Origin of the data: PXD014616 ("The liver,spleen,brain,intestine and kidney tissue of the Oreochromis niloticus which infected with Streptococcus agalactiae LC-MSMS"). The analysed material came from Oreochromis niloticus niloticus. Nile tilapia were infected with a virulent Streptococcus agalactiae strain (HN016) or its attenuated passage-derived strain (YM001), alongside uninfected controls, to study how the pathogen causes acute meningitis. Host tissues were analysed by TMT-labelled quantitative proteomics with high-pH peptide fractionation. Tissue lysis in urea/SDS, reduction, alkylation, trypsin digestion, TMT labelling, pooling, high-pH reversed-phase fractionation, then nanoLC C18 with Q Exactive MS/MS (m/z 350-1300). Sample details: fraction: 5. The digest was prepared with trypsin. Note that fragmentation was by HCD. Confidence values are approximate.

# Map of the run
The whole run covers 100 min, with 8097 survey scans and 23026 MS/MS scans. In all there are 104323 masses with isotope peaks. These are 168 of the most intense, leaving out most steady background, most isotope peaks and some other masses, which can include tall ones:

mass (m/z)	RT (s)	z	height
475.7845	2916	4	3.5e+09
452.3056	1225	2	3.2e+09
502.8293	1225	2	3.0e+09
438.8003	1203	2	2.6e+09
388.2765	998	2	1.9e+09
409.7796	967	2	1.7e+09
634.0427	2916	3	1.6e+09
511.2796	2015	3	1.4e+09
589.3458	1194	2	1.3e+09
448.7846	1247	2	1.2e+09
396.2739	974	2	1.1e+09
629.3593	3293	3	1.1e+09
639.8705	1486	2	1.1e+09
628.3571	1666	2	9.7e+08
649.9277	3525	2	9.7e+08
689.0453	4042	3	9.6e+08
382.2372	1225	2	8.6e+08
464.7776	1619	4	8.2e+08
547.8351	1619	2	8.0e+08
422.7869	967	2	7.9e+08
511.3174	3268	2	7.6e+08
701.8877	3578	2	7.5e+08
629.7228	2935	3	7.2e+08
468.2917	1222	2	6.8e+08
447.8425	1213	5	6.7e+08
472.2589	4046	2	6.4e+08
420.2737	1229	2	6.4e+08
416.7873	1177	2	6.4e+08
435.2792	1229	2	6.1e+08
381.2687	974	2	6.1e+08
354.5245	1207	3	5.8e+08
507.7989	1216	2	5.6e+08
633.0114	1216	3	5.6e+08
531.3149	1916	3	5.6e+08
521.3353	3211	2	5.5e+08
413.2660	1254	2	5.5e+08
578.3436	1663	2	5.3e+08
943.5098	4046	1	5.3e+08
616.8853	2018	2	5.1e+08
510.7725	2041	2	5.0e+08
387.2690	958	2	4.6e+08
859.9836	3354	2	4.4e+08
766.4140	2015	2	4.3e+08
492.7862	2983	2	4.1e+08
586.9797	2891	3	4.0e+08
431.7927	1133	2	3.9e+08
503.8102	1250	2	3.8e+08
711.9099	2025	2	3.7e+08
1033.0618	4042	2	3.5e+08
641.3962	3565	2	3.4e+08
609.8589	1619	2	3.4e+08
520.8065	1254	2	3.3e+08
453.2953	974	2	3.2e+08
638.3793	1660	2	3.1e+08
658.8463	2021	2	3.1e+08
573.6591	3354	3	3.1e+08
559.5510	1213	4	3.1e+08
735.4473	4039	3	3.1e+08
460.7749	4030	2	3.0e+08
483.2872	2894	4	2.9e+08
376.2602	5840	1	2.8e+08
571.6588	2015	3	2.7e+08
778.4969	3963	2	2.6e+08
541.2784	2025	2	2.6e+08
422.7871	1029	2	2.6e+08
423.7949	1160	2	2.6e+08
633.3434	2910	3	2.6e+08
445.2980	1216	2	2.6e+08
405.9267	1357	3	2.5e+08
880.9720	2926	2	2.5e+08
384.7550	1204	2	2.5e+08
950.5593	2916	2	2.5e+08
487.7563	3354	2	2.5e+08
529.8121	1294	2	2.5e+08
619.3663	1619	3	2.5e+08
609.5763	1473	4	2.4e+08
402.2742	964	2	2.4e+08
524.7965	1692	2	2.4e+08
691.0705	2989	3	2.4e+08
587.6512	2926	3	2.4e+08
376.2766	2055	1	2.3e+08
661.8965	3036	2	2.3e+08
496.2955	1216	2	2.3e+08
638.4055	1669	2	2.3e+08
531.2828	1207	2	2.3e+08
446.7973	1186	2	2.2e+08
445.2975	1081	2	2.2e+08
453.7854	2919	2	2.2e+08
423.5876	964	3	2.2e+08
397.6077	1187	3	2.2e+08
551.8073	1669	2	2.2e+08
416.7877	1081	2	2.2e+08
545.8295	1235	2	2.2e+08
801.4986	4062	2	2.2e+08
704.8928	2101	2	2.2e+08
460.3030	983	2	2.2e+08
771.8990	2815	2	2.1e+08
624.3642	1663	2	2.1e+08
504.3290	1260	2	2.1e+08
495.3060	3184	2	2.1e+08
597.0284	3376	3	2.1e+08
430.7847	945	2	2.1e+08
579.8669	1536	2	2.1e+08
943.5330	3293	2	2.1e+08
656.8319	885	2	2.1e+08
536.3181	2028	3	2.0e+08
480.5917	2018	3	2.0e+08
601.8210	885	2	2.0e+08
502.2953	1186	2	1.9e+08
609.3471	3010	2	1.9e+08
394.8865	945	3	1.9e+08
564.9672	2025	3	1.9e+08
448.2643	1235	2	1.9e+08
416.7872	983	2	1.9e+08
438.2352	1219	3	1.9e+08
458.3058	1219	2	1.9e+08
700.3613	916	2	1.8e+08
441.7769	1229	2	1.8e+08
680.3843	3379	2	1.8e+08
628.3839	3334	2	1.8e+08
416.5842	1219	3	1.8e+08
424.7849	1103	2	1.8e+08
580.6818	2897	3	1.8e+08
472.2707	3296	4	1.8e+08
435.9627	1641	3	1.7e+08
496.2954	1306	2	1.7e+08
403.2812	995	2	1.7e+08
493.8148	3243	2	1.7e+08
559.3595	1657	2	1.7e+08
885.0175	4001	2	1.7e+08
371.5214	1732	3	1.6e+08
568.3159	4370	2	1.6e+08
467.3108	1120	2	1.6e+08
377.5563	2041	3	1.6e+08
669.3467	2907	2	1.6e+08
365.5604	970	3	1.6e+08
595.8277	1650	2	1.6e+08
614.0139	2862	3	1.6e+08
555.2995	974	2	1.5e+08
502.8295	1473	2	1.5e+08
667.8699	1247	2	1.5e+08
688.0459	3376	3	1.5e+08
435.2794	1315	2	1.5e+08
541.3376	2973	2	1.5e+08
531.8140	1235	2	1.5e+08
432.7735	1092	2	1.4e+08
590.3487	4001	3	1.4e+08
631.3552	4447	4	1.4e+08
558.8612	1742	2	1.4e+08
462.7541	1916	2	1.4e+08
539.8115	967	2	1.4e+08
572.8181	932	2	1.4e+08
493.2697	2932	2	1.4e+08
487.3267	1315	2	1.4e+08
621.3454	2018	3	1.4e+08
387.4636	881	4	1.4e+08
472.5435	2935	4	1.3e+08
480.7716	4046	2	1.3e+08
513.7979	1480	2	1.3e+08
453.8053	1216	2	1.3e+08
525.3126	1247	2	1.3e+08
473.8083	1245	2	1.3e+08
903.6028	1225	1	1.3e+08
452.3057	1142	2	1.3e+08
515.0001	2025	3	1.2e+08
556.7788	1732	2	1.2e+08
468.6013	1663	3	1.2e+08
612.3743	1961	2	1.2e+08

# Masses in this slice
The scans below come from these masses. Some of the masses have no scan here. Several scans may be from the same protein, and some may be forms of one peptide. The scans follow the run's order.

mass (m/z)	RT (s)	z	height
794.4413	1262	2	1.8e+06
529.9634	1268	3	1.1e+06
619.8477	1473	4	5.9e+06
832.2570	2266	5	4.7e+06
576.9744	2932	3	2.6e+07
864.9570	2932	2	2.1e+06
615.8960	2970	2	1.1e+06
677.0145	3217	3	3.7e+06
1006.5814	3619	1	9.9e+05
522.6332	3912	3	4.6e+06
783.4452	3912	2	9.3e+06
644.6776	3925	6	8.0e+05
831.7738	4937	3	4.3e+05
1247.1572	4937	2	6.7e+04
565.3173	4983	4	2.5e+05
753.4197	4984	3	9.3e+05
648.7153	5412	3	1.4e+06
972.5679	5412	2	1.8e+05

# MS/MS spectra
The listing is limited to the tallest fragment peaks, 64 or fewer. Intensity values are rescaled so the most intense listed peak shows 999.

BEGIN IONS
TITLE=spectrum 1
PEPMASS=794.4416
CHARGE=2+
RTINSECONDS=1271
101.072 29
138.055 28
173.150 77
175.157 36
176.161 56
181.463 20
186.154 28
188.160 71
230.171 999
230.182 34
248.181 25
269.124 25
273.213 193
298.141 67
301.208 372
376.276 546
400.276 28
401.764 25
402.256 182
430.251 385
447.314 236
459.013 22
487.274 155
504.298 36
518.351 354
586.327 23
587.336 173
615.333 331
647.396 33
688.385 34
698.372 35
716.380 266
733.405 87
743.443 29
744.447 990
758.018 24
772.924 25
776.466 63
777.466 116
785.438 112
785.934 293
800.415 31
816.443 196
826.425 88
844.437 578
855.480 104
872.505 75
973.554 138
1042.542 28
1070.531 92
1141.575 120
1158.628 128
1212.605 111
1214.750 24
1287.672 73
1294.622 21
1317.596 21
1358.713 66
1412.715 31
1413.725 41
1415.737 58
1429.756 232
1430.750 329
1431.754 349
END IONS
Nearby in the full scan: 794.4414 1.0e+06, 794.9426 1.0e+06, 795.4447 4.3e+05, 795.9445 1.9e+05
Annotation:
| m/z | ion |
|---|---|
| 230.171 | whole tag |
| 744.447 | y5 |
| 844.437 | b6 |
| 376.276 | y1 |
| 430.251 | b2 |
| 301.208 | b1 |
| 518.351 | y3 |
| 615.333 | b4 |
| 785.934 | precursor-NH3(2+) |
| 716.380 | b5 |
| 447.314 | y2 |
| 816.443 | a6 |
| 273.213 | a1 |
| 402.256 | a2 |
| 587.336 | a4 |
| 487.274 | b3 |
| 973.554 | y7 |
| 1158.628 | y9 |
| 1141.575 | b9 |
| 785.438 | precursor-H2O(2+) |
| 1212.605 | b10 |
| 855.480 | y6-NH3 |
| 1070.531 | b8 |
| 826.425 | b6-H2O |
| 872.505 | y6 |
| 1287.672 | y10 |
| 298.141 | internal PEA |
| 698.372 | b5-H2O |
| 688.385 | a5 |
| 647.396 | y4 |
| 101.072 | imm Q |
| 1042.542 | a8 |
Suggested sequence: (+229.16)-AEGQTQPEAAK(+229.16), probability 0.99
From: S100 calcium binding protein U (s100u, I3KUP1)

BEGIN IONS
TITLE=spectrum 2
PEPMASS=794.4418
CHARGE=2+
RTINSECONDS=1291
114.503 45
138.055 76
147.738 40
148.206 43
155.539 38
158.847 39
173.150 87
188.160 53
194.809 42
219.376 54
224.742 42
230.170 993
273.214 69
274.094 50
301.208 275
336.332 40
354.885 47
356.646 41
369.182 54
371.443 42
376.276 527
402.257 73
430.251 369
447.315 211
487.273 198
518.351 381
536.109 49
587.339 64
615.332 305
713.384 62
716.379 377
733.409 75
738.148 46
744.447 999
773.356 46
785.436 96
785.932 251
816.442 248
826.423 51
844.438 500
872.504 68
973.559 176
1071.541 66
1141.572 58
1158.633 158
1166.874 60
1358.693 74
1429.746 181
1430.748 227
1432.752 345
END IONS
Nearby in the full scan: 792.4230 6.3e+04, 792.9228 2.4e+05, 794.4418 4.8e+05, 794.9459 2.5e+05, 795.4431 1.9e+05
Same precursor as scan 1 and at about the same time. Shared peaks include scan 1's b9, y1, y2, y3, y5, y6, y7 and y9.
Annotation:
| m/z | ion |
|---|---|
| 744.447 | y5 |
| 230.170 | whole tag |
| 376.276 | y1 |
| 844.438 | b6 |
| 518.351 | y3 |
| 716.379 | b5 |
| 430.251 | b2 |
| 615.332 | b4 |
| 301.208 | b1 |
| 785.932 | precursor-NH3(2+) |
| 816.442 | a6 |
| 447.315 | y2 |
| 487.273 | b3 |
| 973.559 | y7 |
| 1158.633 | y9 |
| 785.436 | precursor-H2O(2+) |
| 402.257 | a2 |
| 273.214 | a1 |
| 872.504 | y6 |
| 587.339 | a4 |
| 1141.572 | b9 |
| 826.423 | b6-H2O |
Suggested sequence: (+229.16)-AEGQTQPEAAK(+229.16), probability 0.99
From: S100 calcium binding protein U (s100u, I3KUP1)

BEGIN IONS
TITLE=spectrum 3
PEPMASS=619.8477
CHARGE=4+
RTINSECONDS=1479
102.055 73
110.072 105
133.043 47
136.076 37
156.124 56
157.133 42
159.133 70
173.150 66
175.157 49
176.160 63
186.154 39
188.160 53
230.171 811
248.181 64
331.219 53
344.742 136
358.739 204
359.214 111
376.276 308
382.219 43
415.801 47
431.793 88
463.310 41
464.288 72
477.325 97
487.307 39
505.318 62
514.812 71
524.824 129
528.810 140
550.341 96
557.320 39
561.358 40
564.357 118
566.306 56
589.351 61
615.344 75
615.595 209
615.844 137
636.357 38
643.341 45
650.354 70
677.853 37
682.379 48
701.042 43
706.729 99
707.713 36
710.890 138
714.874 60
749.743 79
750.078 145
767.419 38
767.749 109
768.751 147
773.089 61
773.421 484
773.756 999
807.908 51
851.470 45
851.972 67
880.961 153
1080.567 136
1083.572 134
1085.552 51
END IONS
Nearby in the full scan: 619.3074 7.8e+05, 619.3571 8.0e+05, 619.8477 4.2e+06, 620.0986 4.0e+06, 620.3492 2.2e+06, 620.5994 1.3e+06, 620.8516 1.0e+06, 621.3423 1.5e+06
Annotation:
| m/z | ion |
|---|---|
| 230.171 | whole tag |
| 376.276 | y1 |
| 615.595 | precursor-NH3(4+) |
| 358.739 | b2(2+) |
| 880.961 | y12(2+) |
| 528.810 | b5(2+) |
| 710.890 | y9(2+) |
| 615.844 | precursor-NH3(4+) M+1 |
| 524.824 | y5(2+) |
| 359.214 | b1 |
| 706.729 | y13(3+) |
| 431.793 | y3(2+) |
| 615.344 | precursor-H2O(4+) |
| 102.055 | imm E |
| 464.288 | b4(2+) |
| 650.354 | b8(2+) |
| 505.318 | y2 |
| 589.351 | y6(2+) |
| 714.874 | b9(2+) |
| 331.219 | a1 |
| 807.908 | b11(2+) |
| 682.379 | y8(2+) |
| 701.042 | b13(3+) |
| 487.307 | y2-H2O |
| 557.320 | b6(2+) |
Suggested sequence: (+229.16)-EK(+229.16)PNEGGEEGEK(+229.16)EK(+229.16), probability 0.99
From: Paralemmin-1 (palm1b, I3IWZ4)

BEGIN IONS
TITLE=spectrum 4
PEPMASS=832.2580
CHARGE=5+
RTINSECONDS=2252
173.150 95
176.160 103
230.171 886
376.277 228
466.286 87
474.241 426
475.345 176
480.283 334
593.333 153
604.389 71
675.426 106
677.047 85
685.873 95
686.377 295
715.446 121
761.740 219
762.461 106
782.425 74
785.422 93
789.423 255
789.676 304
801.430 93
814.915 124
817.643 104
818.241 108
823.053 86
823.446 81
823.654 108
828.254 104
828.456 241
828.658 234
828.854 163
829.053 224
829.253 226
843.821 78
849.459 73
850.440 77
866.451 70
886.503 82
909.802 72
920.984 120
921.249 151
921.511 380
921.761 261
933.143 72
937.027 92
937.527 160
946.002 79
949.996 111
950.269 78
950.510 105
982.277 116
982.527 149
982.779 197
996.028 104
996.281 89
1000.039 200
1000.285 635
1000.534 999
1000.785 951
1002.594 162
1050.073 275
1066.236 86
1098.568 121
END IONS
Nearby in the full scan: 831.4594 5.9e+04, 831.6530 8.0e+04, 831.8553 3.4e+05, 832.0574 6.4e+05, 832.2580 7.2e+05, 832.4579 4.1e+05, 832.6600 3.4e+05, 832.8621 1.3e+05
Annotation:
| m/z | ion |
|---|---|
| 230.171 | whole tag |
| 474.241 | b2 |
| 480.283 | b4(2+) |
| 686.377 | b12(3+) |
| 1050.073 | y16(2+) |
| 828.456 | precursor-NH3(5+) |
| 828.658 | precursor-NH3(5+) M+1 |
| 376.277 | y1 |
| 829.053 | precursor-NH3(5+) M+3 |
| 761.740 | b14(3+) |
| 475.345 | y2 |
| 828.854 | precursor-NH3(5+) M+2 |
| 937.527 | y14(2+) M+1 |
| 593.333 | b6(2+) |
| 814.915 | b10(2+) |
| 715.446 | y10(2+) |
| 675.426 | y4 |
| 762.461 | y5 |
| 828.254 | precursor-H2O(5+) |
| 685.873 | b8(2+) |
| 785.422 | b15(3+) |
| 937.027 | y14(2+) |
| 1066.236 | y24(3+) |
| 850.440 | b11(2+) |
| 933.143 | b19(3+) |
| 604.389 | y3 |
| 866.451 | b17(3+) |
Suggested sequence: (+229.16)-EDQK(+229.16)PEANEEAK(+229.16)PEANEEAK(+229.16)PAASAEVK(+229.16) with an M+2 precursor, probability 0.99
From: S100 calcium binding protein U (s100u, I3KUP1)

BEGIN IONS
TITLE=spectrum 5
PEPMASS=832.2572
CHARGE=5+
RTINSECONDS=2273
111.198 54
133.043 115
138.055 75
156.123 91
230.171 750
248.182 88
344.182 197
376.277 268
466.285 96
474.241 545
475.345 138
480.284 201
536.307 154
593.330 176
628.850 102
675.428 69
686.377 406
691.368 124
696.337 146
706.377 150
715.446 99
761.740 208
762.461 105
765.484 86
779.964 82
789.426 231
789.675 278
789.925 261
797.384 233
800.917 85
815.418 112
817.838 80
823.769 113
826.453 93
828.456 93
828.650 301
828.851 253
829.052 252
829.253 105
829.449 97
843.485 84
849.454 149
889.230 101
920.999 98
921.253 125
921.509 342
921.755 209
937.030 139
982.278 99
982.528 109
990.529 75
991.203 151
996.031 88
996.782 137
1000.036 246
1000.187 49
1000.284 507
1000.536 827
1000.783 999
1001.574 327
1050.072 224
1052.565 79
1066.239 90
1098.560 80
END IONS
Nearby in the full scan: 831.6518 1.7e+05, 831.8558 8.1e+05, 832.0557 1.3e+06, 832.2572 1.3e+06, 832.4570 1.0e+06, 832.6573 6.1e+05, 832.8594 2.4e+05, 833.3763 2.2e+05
Annotation:
| m/z | ion |
|---|---|
| 230.171 | whole tag |
| 474.241 | b2 |
| 686.377 | b12(3+) |
| 1001.574 | y8 |
| 828.650 | precursor-NH3(5+) M+1 |
| 376.277 | y1 |
| 828.851 | precursor-NH3(5+) M+2 |
| 829.052 | precursor-NH3(5+) M+3 |
| 1050.072 | y16(2+) |
| 761.740 | b14(3+) |
| 480.284 | b4(2+) |
| 593.330 | b6(2+) |
| 937.030 | y14(2+) |
| 475.345 | y2 |
| 762.461 | y5 |
| 628.850 | b7(2+) |
| 715.446 | y10(2+) |
| 828.456 | precursor-NH3(5+) |
| 1066.239 | y24(3+) |
| 779.964 | y11(2+) |
| 675.428 | y4 |
Suggested sequence: (+229.16)-EDQK(+229.16)PEANEEAK(+229.16)PEANEEAK(+229.16)PAASAEVK(+229.16) with an M+2 precursor, probability 0.85 or (+229.16)-EDQK(+229.16)PEAN(+0.98)EEAK(+229.16)PEANEEAK(+229.16)PAASAEVK(+229.16) with an M+1 precursor, probability 0.05
From: S100 calcium binding protein U (s100u, I3KUP1)

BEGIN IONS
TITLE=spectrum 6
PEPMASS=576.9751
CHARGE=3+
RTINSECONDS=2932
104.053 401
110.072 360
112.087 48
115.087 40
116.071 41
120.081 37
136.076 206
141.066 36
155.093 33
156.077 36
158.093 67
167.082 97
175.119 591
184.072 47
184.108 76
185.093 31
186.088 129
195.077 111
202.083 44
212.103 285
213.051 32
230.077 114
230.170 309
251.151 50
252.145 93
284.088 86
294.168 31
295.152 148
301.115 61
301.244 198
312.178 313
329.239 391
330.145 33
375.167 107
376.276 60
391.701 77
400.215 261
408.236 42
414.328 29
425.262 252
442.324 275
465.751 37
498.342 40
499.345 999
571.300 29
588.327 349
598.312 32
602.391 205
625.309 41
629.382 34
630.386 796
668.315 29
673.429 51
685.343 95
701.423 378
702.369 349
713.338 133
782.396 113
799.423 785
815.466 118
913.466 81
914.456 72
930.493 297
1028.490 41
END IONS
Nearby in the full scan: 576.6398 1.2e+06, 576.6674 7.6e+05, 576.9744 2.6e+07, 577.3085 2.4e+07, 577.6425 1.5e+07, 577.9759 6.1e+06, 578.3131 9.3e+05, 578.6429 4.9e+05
Annotation:
| m/z | ion |
|---|---|
| 499.345 | b3 |
| 630.386 | b4 |
| 799.423 | y6 |
| 175.119 | y1 |
| 104.053 | imm M |
| 329.239 | b1 |
| 701.423 | b5 |
| 110.072 | imm H |
| 702.369 | y5 |
| 588.327 | y4 |
| 312.178 | y2 |
| 230.170 | whole tag |
| 930.493 | b7 |
| 212.103 | internal PN |
| 442.324 | b2 |
| 400.215 | y6(2+) |
| 425.262 | y3 |
| 136.076 | imm Y |
| 602.391 | a4 |
| 301.244 | a1 |
| 295.152 | y2-NH3 |
| 186.088 | internal AN |
| 815.466 | b6 |
| 230.077 | internal ND |
| 782.396 | y6-NH3 |
| 375.167 | internal PNY |
| 685.343 | y5-NH3 |
| 913.466 | b7-NH3 |
| 391.701 | y6-NH3(2+) |
| 184.108 | internal PN-CO |
| 914.456 | y7 |
| 158.093 | y1-NH3 |
| 301.115 | internal AND |
| 673.429 | a5 |
| 251.151 | internal LH |
| 112.087 | imm R-NH3 |
| 202.083 | internal ND-CO |
| 408.236 | y3-NH3 |
| 1028.490 | y8 |
| 625.309 | internal PNYLH |
| 294.168 | y2-H2O |
| 414.328 | a2 |
| 571.300 | precursor-NH3(3+) |
Suggested sequence: (+229.16)-VLGMANDPNYLHR, probability 0.99
From: Protein phosphatase 2, regulatory subunit A, beta a (PPP2R1B, I3JFS5)

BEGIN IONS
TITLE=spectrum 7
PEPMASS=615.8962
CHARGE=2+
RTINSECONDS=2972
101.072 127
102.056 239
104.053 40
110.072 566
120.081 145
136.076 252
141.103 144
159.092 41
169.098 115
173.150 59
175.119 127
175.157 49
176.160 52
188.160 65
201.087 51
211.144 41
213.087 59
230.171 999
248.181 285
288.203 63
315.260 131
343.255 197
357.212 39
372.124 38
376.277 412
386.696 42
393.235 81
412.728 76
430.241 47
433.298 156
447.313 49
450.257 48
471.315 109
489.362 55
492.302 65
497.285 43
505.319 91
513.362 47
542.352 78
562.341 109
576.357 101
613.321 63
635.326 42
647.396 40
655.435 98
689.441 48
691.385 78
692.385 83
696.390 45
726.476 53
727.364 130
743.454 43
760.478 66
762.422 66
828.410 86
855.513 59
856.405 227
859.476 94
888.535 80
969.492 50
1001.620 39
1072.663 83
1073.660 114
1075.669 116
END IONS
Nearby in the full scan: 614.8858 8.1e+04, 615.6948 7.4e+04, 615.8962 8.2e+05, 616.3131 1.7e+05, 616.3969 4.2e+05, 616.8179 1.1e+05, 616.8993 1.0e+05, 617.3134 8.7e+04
Annotation:
| m/z | ion |
|---|---|
| 230.171 | whole tag |
| 376.277 | y1 |
| 102.056 | imm E |
| 343.255 | b1 |
| 315.260 | a1 |
| 101.072 | imm Q |
| 471.315 | b2 |
| 576.357 | y3 |
| 655.435 | b4 |
| 505.319 | y2 |
| 888.535 | y6 |
| 542.352 | b3 |
| 760.478 | y5 |
| 855.513 | b6 |
| 726.476 | b5 |
| 689.441 | y4 |
| 743.454 | y5-NH3 |
Suggested sequence: (+229.16)-LQALAEK(+229.16), probability 0.50 or (+229.16)-LQAIAEK(+229.16), probability 0.50
From: Paralemmin-1 (palm1b, I3IWZ4)

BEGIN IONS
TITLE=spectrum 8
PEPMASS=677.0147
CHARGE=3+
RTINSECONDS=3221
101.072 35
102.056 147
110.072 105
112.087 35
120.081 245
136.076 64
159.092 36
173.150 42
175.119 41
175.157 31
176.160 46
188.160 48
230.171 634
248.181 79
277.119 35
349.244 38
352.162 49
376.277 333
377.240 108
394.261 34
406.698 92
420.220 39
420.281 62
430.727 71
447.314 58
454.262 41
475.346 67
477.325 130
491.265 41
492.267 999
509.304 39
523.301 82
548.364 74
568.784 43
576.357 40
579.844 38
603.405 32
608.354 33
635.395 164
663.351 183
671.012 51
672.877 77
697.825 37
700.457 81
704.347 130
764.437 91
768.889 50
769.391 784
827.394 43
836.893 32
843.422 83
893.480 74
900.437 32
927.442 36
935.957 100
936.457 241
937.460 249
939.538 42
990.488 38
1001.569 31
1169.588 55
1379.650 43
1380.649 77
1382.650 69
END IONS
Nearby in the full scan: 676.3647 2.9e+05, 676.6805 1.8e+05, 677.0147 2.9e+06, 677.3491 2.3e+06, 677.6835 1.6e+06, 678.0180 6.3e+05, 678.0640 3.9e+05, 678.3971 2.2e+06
Annotation:
| m/z | ion |
|---|---|
| 492.267 | b2 |
| 769.391 | y11(2+) |
| 230.171 | whole tag |
| 376.277 | y1 |
| 120.081 | imm F |
| 663.351 | y9(2+) |
| 635.395 | y4 |
| 102.056 | imm E |
| 704.347 | b4 |
| 477.325 | y2 |
| 377.240 | b1 |
| 764.437 | y5 |
| 843.422 | b5-NH3 |
| 548.364 | y3 |
| 893.480 | y6 |
| 430.727 | b5(2+) |
| 1169.588 | y8 |
| 671.012 | precursor-H2O(3+) |
| 568.784 | b7(2+) |
| 349.244 | a1 |
| 990.488 | b6-NH3 |
| 697.825 | b9(2+) |
| 277.119 | internal FE |
| 112.087 | imm R-NH3 |
Suggested sequence: (+229.16)-FDPDRFEEESATK(+229.16), probability 0.99
From: Cytochrome P450, family 20, subfamily A, polypeptide 1 (CYP20A1, A0A669CZ82)

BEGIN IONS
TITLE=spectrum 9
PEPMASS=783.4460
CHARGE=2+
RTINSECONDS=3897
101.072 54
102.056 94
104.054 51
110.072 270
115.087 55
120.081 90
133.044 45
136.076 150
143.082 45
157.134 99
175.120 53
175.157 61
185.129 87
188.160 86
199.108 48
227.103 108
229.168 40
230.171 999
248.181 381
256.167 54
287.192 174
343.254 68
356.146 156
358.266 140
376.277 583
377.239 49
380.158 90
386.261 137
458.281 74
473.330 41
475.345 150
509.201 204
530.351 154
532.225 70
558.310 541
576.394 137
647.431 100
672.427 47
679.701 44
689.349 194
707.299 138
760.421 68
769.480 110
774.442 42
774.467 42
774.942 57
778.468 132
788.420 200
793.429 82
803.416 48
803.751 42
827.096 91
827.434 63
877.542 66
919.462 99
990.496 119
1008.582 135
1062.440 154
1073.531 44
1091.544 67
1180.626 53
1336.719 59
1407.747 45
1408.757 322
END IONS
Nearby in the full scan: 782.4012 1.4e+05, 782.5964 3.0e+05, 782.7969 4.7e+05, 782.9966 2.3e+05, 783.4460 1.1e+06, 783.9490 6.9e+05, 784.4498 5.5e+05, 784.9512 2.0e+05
Annotation:
| m/z | ion |
|---|---|
| 230.171 | whole tag |
| 376.277 | y1 |
| 558.310 | b4 |
| 788.420 | b6 |
| 689.349 | b5 |
| 287.192 | b1 |
| 475.345 | y2 |
| 358.266 | a2 |
| 576.394 | y3 |
| 386.261 | b2 |
| 1008.582 | y7 |
| 778.468 | y5 |
| 990.496 | b8 |
| 647.431 | y4 |
| 919.462 | b7 |
| 760.421 | a6 |
| 1091.544 | b9 |
| 877.542 | y6 |
| 774.942 | precursor-H2O(2+) M+1 |
| 1180.626 | y9 |
| 104.054 | imm M |
| 1073.531 | b9-H2O |
| 774.442 | precursor-H2O(2+) |
Suggested sequence: (+229.16)-GVGDMVMATVK(+229.16), probability 0.99
From: Large ribosomal subunit protein uL14 (RPL23, A0A669EFN2)

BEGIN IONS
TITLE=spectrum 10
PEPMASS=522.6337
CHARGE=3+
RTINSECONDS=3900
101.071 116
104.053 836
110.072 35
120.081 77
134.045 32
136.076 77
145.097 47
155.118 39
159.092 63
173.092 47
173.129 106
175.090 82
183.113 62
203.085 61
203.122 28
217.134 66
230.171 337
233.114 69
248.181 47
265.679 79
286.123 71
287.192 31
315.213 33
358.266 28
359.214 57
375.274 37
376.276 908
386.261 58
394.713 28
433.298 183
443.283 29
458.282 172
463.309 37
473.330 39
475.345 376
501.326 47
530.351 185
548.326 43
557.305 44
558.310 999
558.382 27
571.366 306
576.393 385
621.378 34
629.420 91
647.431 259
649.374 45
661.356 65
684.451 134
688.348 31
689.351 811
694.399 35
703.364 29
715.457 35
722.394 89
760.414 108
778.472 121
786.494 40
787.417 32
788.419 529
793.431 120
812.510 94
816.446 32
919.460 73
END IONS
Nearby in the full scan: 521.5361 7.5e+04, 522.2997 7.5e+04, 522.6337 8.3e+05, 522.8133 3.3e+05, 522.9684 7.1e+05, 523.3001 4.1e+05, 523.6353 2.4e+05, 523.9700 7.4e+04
The same neutral mass as scan 9, at another charge and at about the same time. Recurring here: that scan's b5, b6, b7, y1, y2, y3, y4 and y5.
Annotation:
| m/z | ion |
|---|---|
| 558.310 | b4 |
| 376.276 | y1 |
| 104.053 | imm M |
| 689.351 | b5 |
| 788.419 | b6 |
| 576.393 | y3 |
| 475.345 | y2 |
| 230.171 | whole tag |
| 647.431 | y4 |
| 778.472 | y5 |
| 629.420 | y4-H2O |
| 175.090 | internal MA-CO |
| 919.460 | b7 |
| 661.356 | a5 |
| 203.085 | internal MA |
| 386.261 | b2 |
| 173.092 | internal AT |
| 145.097 | internal AT-CO |
| 315.213 | y4-H2O(2+) |
| 287.192 | b1 |
| 443.283 | b3 |
| 358.266 | a2 |
| 558.382 | y3-H2O |
Suggested sequence: (+229.16)-GVGDMVMATVK(+229.16), probability 0.99
From: Large ribosomal subunit protein uL14 (RPL23, A0A669EFN2)

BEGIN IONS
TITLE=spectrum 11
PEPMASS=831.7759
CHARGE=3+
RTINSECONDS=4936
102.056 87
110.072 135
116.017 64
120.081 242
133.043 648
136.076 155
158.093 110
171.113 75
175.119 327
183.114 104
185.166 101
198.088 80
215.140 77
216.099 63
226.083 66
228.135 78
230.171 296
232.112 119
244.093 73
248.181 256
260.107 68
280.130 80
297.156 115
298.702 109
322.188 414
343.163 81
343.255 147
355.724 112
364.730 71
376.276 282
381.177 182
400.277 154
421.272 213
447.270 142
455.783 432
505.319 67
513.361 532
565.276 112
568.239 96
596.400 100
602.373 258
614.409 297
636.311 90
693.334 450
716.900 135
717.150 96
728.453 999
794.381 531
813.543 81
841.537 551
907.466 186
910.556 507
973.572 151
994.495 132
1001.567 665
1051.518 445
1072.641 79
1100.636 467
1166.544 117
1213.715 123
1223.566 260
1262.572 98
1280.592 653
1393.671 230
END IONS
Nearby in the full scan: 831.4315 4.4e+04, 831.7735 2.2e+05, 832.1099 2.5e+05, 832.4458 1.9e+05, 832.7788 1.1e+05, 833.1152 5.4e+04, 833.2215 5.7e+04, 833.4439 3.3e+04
Annotation:
| m/z | ion |
|---|---|
| 728.453 | b5 |
| 1001.567 | b7 |
| 1280.592 | y13 |
| 133.043 | imm C(cam) |
| 841.537 | b6 |
| 513.361 | b3 |
| 794.381 | y7 |
| 1100.636 | b8 |
| 693.334 | y6 |
| 1051.518 | y10 |
| 322.188 | y2 |
| 175.119 | y1 |
| 614.409 | b4 |
| 230.171 | whole tag |
| 1223.566 | y12 |
| 120.081 | imm F |
| 1393.671 | y14 |
| 907.466 | y8 |
| 400.277 | b2 |
| 973.572 | a7 |
| 343.255 | b1 |
| 994.495 | y9 |
| 1213.715 | b9 |
| 232.112 | internal C(+57.02)V-CO |
| 1166.544 | y11 |
| 565.276 | y4 |
| 158.093 | y1-NH3 |
| 596.400 | b4-H2O |
| 1262.572 | y13-H2O |
| 636.311 | y5 |
| 102.056 | imm E |
| 813.543 | a6 |
| 343.163 | internal IGGD |
| 198.088 | internal TN-H2O |
| 1072.641 | a8 |
| 228.135 | internal NL |
| 215.140 | internal IT |
| 171.113 | internal GI |
| 244.093 | internal NE |
| 260.107 | internal C(+57.02)V |
| 226.083 | internal NE-H2O |
| 216.099 | internal TN |
Suggested sequence: (+229.16)-LGITNLC(+57.02)VIGGDGSLTGANEFR, probability 0.99
From: ATP-dependent 6-phosphofructokinase (PFKM, A0A669CBE2)

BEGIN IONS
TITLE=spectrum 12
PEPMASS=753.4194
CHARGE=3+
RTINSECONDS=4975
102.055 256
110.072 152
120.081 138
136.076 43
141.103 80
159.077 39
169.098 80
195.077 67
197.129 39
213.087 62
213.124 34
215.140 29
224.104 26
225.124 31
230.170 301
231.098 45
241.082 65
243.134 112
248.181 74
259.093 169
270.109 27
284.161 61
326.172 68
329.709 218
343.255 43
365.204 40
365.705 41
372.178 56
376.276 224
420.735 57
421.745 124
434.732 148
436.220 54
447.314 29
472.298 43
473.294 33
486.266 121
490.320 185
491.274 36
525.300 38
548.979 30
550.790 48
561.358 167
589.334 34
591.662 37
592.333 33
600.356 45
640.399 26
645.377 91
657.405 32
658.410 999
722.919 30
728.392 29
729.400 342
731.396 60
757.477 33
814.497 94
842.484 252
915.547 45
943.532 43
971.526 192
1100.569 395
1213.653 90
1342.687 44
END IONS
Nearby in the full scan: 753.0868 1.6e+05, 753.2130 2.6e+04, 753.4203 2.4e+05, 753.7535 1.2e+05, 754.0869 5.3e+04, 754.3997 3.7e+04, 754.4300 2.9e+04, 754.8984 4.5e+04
Annotation:
| m/z | ion |
|---|---|
| 658.410 | y4 |
| 1100.569 | b7 |
| 729.400 | b4 |
| 230.170 | whole tag |
| 102.055 | imm E |
| 842.484 | b5 |
| 376.276 | y1 |
| 329.709 | y4(2+) |
| 971.526 | b6 |
| 490.320 | y2 |
| 259.093 | internal EE |
| 561.358 | y3 |
| 243.134 | internal EI |
| 814.497 | y6 |
| 1213.653 | b8 |
| 141.103 | internal PA-CO |
| 169.098 | internal PA |
| 241.082 | internal EE-H2O |
| 213.087 | internal ET-H2O |
| 372.178 | internal EIE |
| 231.098 | internal ET |
| 600.356 | b3 |
| 915.547 | y7 |
| 1342.687 | b9 |
| 472.298 | b2 |
| 943.532 | a6 |
| 343.255 | b1 |
| 197.129 | internal VP |
| 159.077 | internal TG |
| 757.477 | y5 |
| 473.294 | y2-NH3 |
| 225.124 | internal EI-H2O |
| 215.140 | internal EI-CO |
| 640.399 | y4-H2O |
Suggested sequence: (+229.16)-LEQEIEELETGVPANK(+229.16) with an M+1 precursor, probability 0.99
From: Paralemmin-1 (palm1b, I3IWZ4)

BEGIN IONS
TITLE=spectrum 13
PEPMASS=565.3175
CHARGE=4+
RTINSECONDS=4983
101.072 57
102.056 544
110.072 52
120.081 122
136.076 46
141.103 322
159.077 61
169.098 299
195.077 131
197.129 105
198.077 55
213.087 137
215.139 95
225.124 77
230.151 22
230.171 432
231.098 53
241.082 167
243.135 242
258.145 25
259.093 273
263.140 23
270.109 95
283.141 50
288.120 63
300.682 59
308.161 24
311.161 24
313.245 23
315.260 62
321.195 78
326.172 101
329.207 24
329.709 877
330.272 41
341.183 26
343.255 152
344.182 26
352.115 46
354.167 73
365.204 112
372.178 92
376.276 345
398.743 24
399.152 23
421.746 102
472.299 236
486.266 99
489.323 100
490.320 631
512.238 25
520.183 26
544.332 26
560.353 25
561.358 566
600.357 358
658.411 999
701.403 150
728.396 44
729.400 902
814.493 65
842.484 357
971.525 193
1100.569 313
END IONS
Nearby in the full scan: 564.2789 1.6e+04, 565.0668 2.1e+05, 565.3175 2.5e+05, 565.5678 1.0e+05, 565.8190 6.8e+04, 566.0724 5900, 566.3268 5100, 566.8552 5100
Annotation:
| m/z | ion |
|---|---|
| 658.411 | y4 |
| 729.400 | b4 |
| 329.709 | y4(2+) |
| 490.320 | y2 |
| 561.358 | y3 |
| 102.056 | imm E |
| 230.171 | whole tag |
| 600.357 | b3 |
| 842.484 | b5 |
| 376.276 | y1 |
| 141.103 | internal PA-CO |
| 1100.569 | b7 |
| 169.098 | internal PA |
| 259.093 | internal EE |
| 243.135 | internal EI |
| 472.299 | b2 |
| 971.525 | b6 |
| 241.082 | internal EE-H2O |
| 343.255 | b1 |
| 701.403 | a4 |
| 213.087 | internal ET-H2O |
| 197.129 | internal VP |
| 326.172 | internal LET-H2O |
| 270.109 | internal ETG-H2O |
| 215.139 | internal EI-CO |
| 372.178 | internal EIE |
| 321.195 | y4-NH3(2+) |
| 225.124 | internal EI-H2O |
| 354.167 | internal EIE-H2O |
| 814.493 | y6 |
| 288.120 | internal ETG |
| 315.260 | a1 |
| 159.077 | internal TG |
| 101.072 | imm Q |
| 231.098 | internal ET |
| 283.141 | internal PAN |
| 344.182 | internal LET |
| 544.332 | y3-NH3 |
| 258.145 | internal TGV |
Suggested sequence: (+229.16)-LEQEIEELETGVPANK(+229.16) with an M+1 precursor, probability 0.99
From: Paralemmin-1 (palm1b, I3IWZ4)

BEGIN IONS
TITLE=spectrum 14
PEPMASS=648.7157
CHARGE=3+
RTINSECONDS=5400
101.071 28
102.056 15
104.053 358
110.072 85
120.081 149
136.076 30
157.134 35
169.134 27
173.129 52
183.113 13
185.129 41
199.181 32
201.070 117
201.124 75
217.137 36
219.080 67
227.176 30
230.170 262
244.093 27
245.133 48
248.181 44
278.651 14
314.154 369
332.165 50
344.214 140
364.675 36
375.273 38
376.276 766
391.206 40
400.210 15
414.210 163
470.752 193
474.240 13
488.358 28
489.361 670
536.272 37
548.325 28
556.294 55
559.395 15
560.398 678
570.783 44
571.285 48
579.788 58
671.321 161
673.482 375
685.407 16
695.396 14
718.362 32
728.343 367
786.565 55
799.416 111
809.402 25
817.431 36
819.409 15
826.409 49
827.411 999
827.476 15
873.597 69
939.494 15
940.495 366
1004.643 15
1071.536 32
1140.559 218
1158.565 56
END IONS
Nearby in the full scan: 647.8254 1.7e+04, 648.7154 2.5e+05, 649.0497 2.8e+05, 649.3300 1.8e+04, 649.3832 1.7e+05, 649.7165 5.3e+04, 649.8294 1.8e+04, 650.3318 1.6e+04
Annotation:
| m/z | ion |
|---|---|
| 827.411 | b6 |
| 376.276 | y1 |
| 560.398 | y3 |
| 489.361 | y2 |
| 673.482 | y4 |
| 314.154 | internal LMS-H2O |
| 728.343 | b5 |
| 940.495 | b7 |
| 104.053 | imm M |
| 230.170 | whole tag |
| 1140.559 | b9-H2O |
| 671.321 | b4 |
| 344.214 | b1 |
| 201.070 | internal MS-H2O |
| 799.416 | a6 |
| 201.124 | internal SL |
| 873.597 | y6 |
| 219.080 | internal MS |
| 1158.565 | b9 |
| 786.565 | y5 |
| 556.294 | b3 |
| 173.129 | internal SL-CO |
| 332.165 | internal LMS |
| 245.133 | internal LM |
| 185.129 | internal LA |
| 217.137 | internal LM-CO |
| 157.134 | internal LA-CO |
| 1071.536 | b8 |
| 199.181 | internal LL-CO |
| 227.176 | internal LL |
| 809.402 | b6-H2O |
| 1004.643 | y7 |
| 183.113 | internal SL-H2O |
Suggested sequence: (+229.16)-NPDDGVLMSLLALK(+229.16), probability 0.99
From: Interferon-induced protein with tetratricopeptide repeats 5 (LOC100702194, I3KSJ1)

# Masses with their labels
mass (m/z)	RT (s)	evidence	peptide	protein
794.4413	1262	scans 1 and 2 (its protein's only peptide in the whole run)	(+229.16)-AEGQTQPEAAK(+229.16)	s100u (rests on one peptide)
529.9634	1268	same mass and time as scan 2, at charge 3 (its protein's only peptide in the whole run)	(+229.16)-AEGQTQPEAAK(+229.16)	s100u (rests on one peptide)
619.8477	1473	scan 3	(+229.16)-EK(+229.16)PNEGGEEGEK(+229.16)EK(+229.16)	palm1b
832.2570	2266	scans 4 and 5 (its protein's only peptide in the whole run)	(+229.16)-EDQK(+229.16)PEANEEAK(+229.16)PEANEEAK(+229.16)PAASAEVK(+229.16) with an M+2 precursor	s100u (rests on one peptide)
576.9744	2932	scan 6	(+229.16)-VLGMANDPNYLHR	PPP2R1B
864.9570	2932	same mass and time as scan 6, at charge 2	(+229.16)-VLGMANDPNYLHR	PPP2R1B
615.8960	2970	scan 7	(+229.16)-LQALAEK(+229.16) (I or L uncertain)	palm1b
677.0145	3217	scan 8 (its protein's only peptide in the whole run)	(+229.16)-FDPDRFEEESATK(+229.16)	CYP20A1 (rests on one peptide)
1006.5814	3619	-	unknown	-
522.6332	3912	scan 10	(+229.16)-GVGDMVMATVK(+229.16)	RPL23
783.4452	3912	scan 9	(+229.16)-GVGDMVMATVK(+229.16)	RPL23
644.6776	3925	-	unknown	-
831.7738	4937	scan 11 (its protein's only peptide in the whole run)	(+229.16)-LGITNLC(+57.02)VIGGDGSLTGANEFR	PFKM (rests on one peptide)
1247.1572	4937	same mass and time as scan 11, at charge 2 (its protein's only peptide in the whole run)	(+229.16)-LGITNLC(+57.02)VIGGDGSLTGANEFR	PFKM (rests on one peptide)
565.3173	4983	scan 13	(+229.16)-LEQEIEELETGVPANK(+229.16) with an M+1 precursor	palm1b
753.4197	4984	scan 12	(+229.16)-LEQEIEELETGVPANK(+229.16) with an M+1 precursor	palm1b
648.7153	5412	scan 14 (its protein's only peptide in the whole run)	(+229.16)-NPDDGVLMSLLALK(+229.16)	Interferon-induced protein with tetratricopeptide repeats 5 (I3KSJ1) (rests on one peptide)
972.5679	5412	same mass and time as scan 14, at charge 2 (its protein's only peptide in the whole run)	(+229.16)-NPDDGVLMSLLALK(+229.16)	Interferon-induced protein with tetratricopeptide repeats 5 (I3KSJ1) (rests on one peptide)

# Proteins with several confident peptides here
- Scans 1, 2, 4 and 5: 2 peptides of S100 calcium binding protein U (s100u, I3KUP1). These scans cover residues 107-134 and 147-157 of its 209 residues.
- Scans 3, 7, 12 and 13: 3 peptides of Paralemmin-1 (palm1b, I3IWZ4). These scans cover residues 10-16, 81-96 and 207-220 of its 232 residues.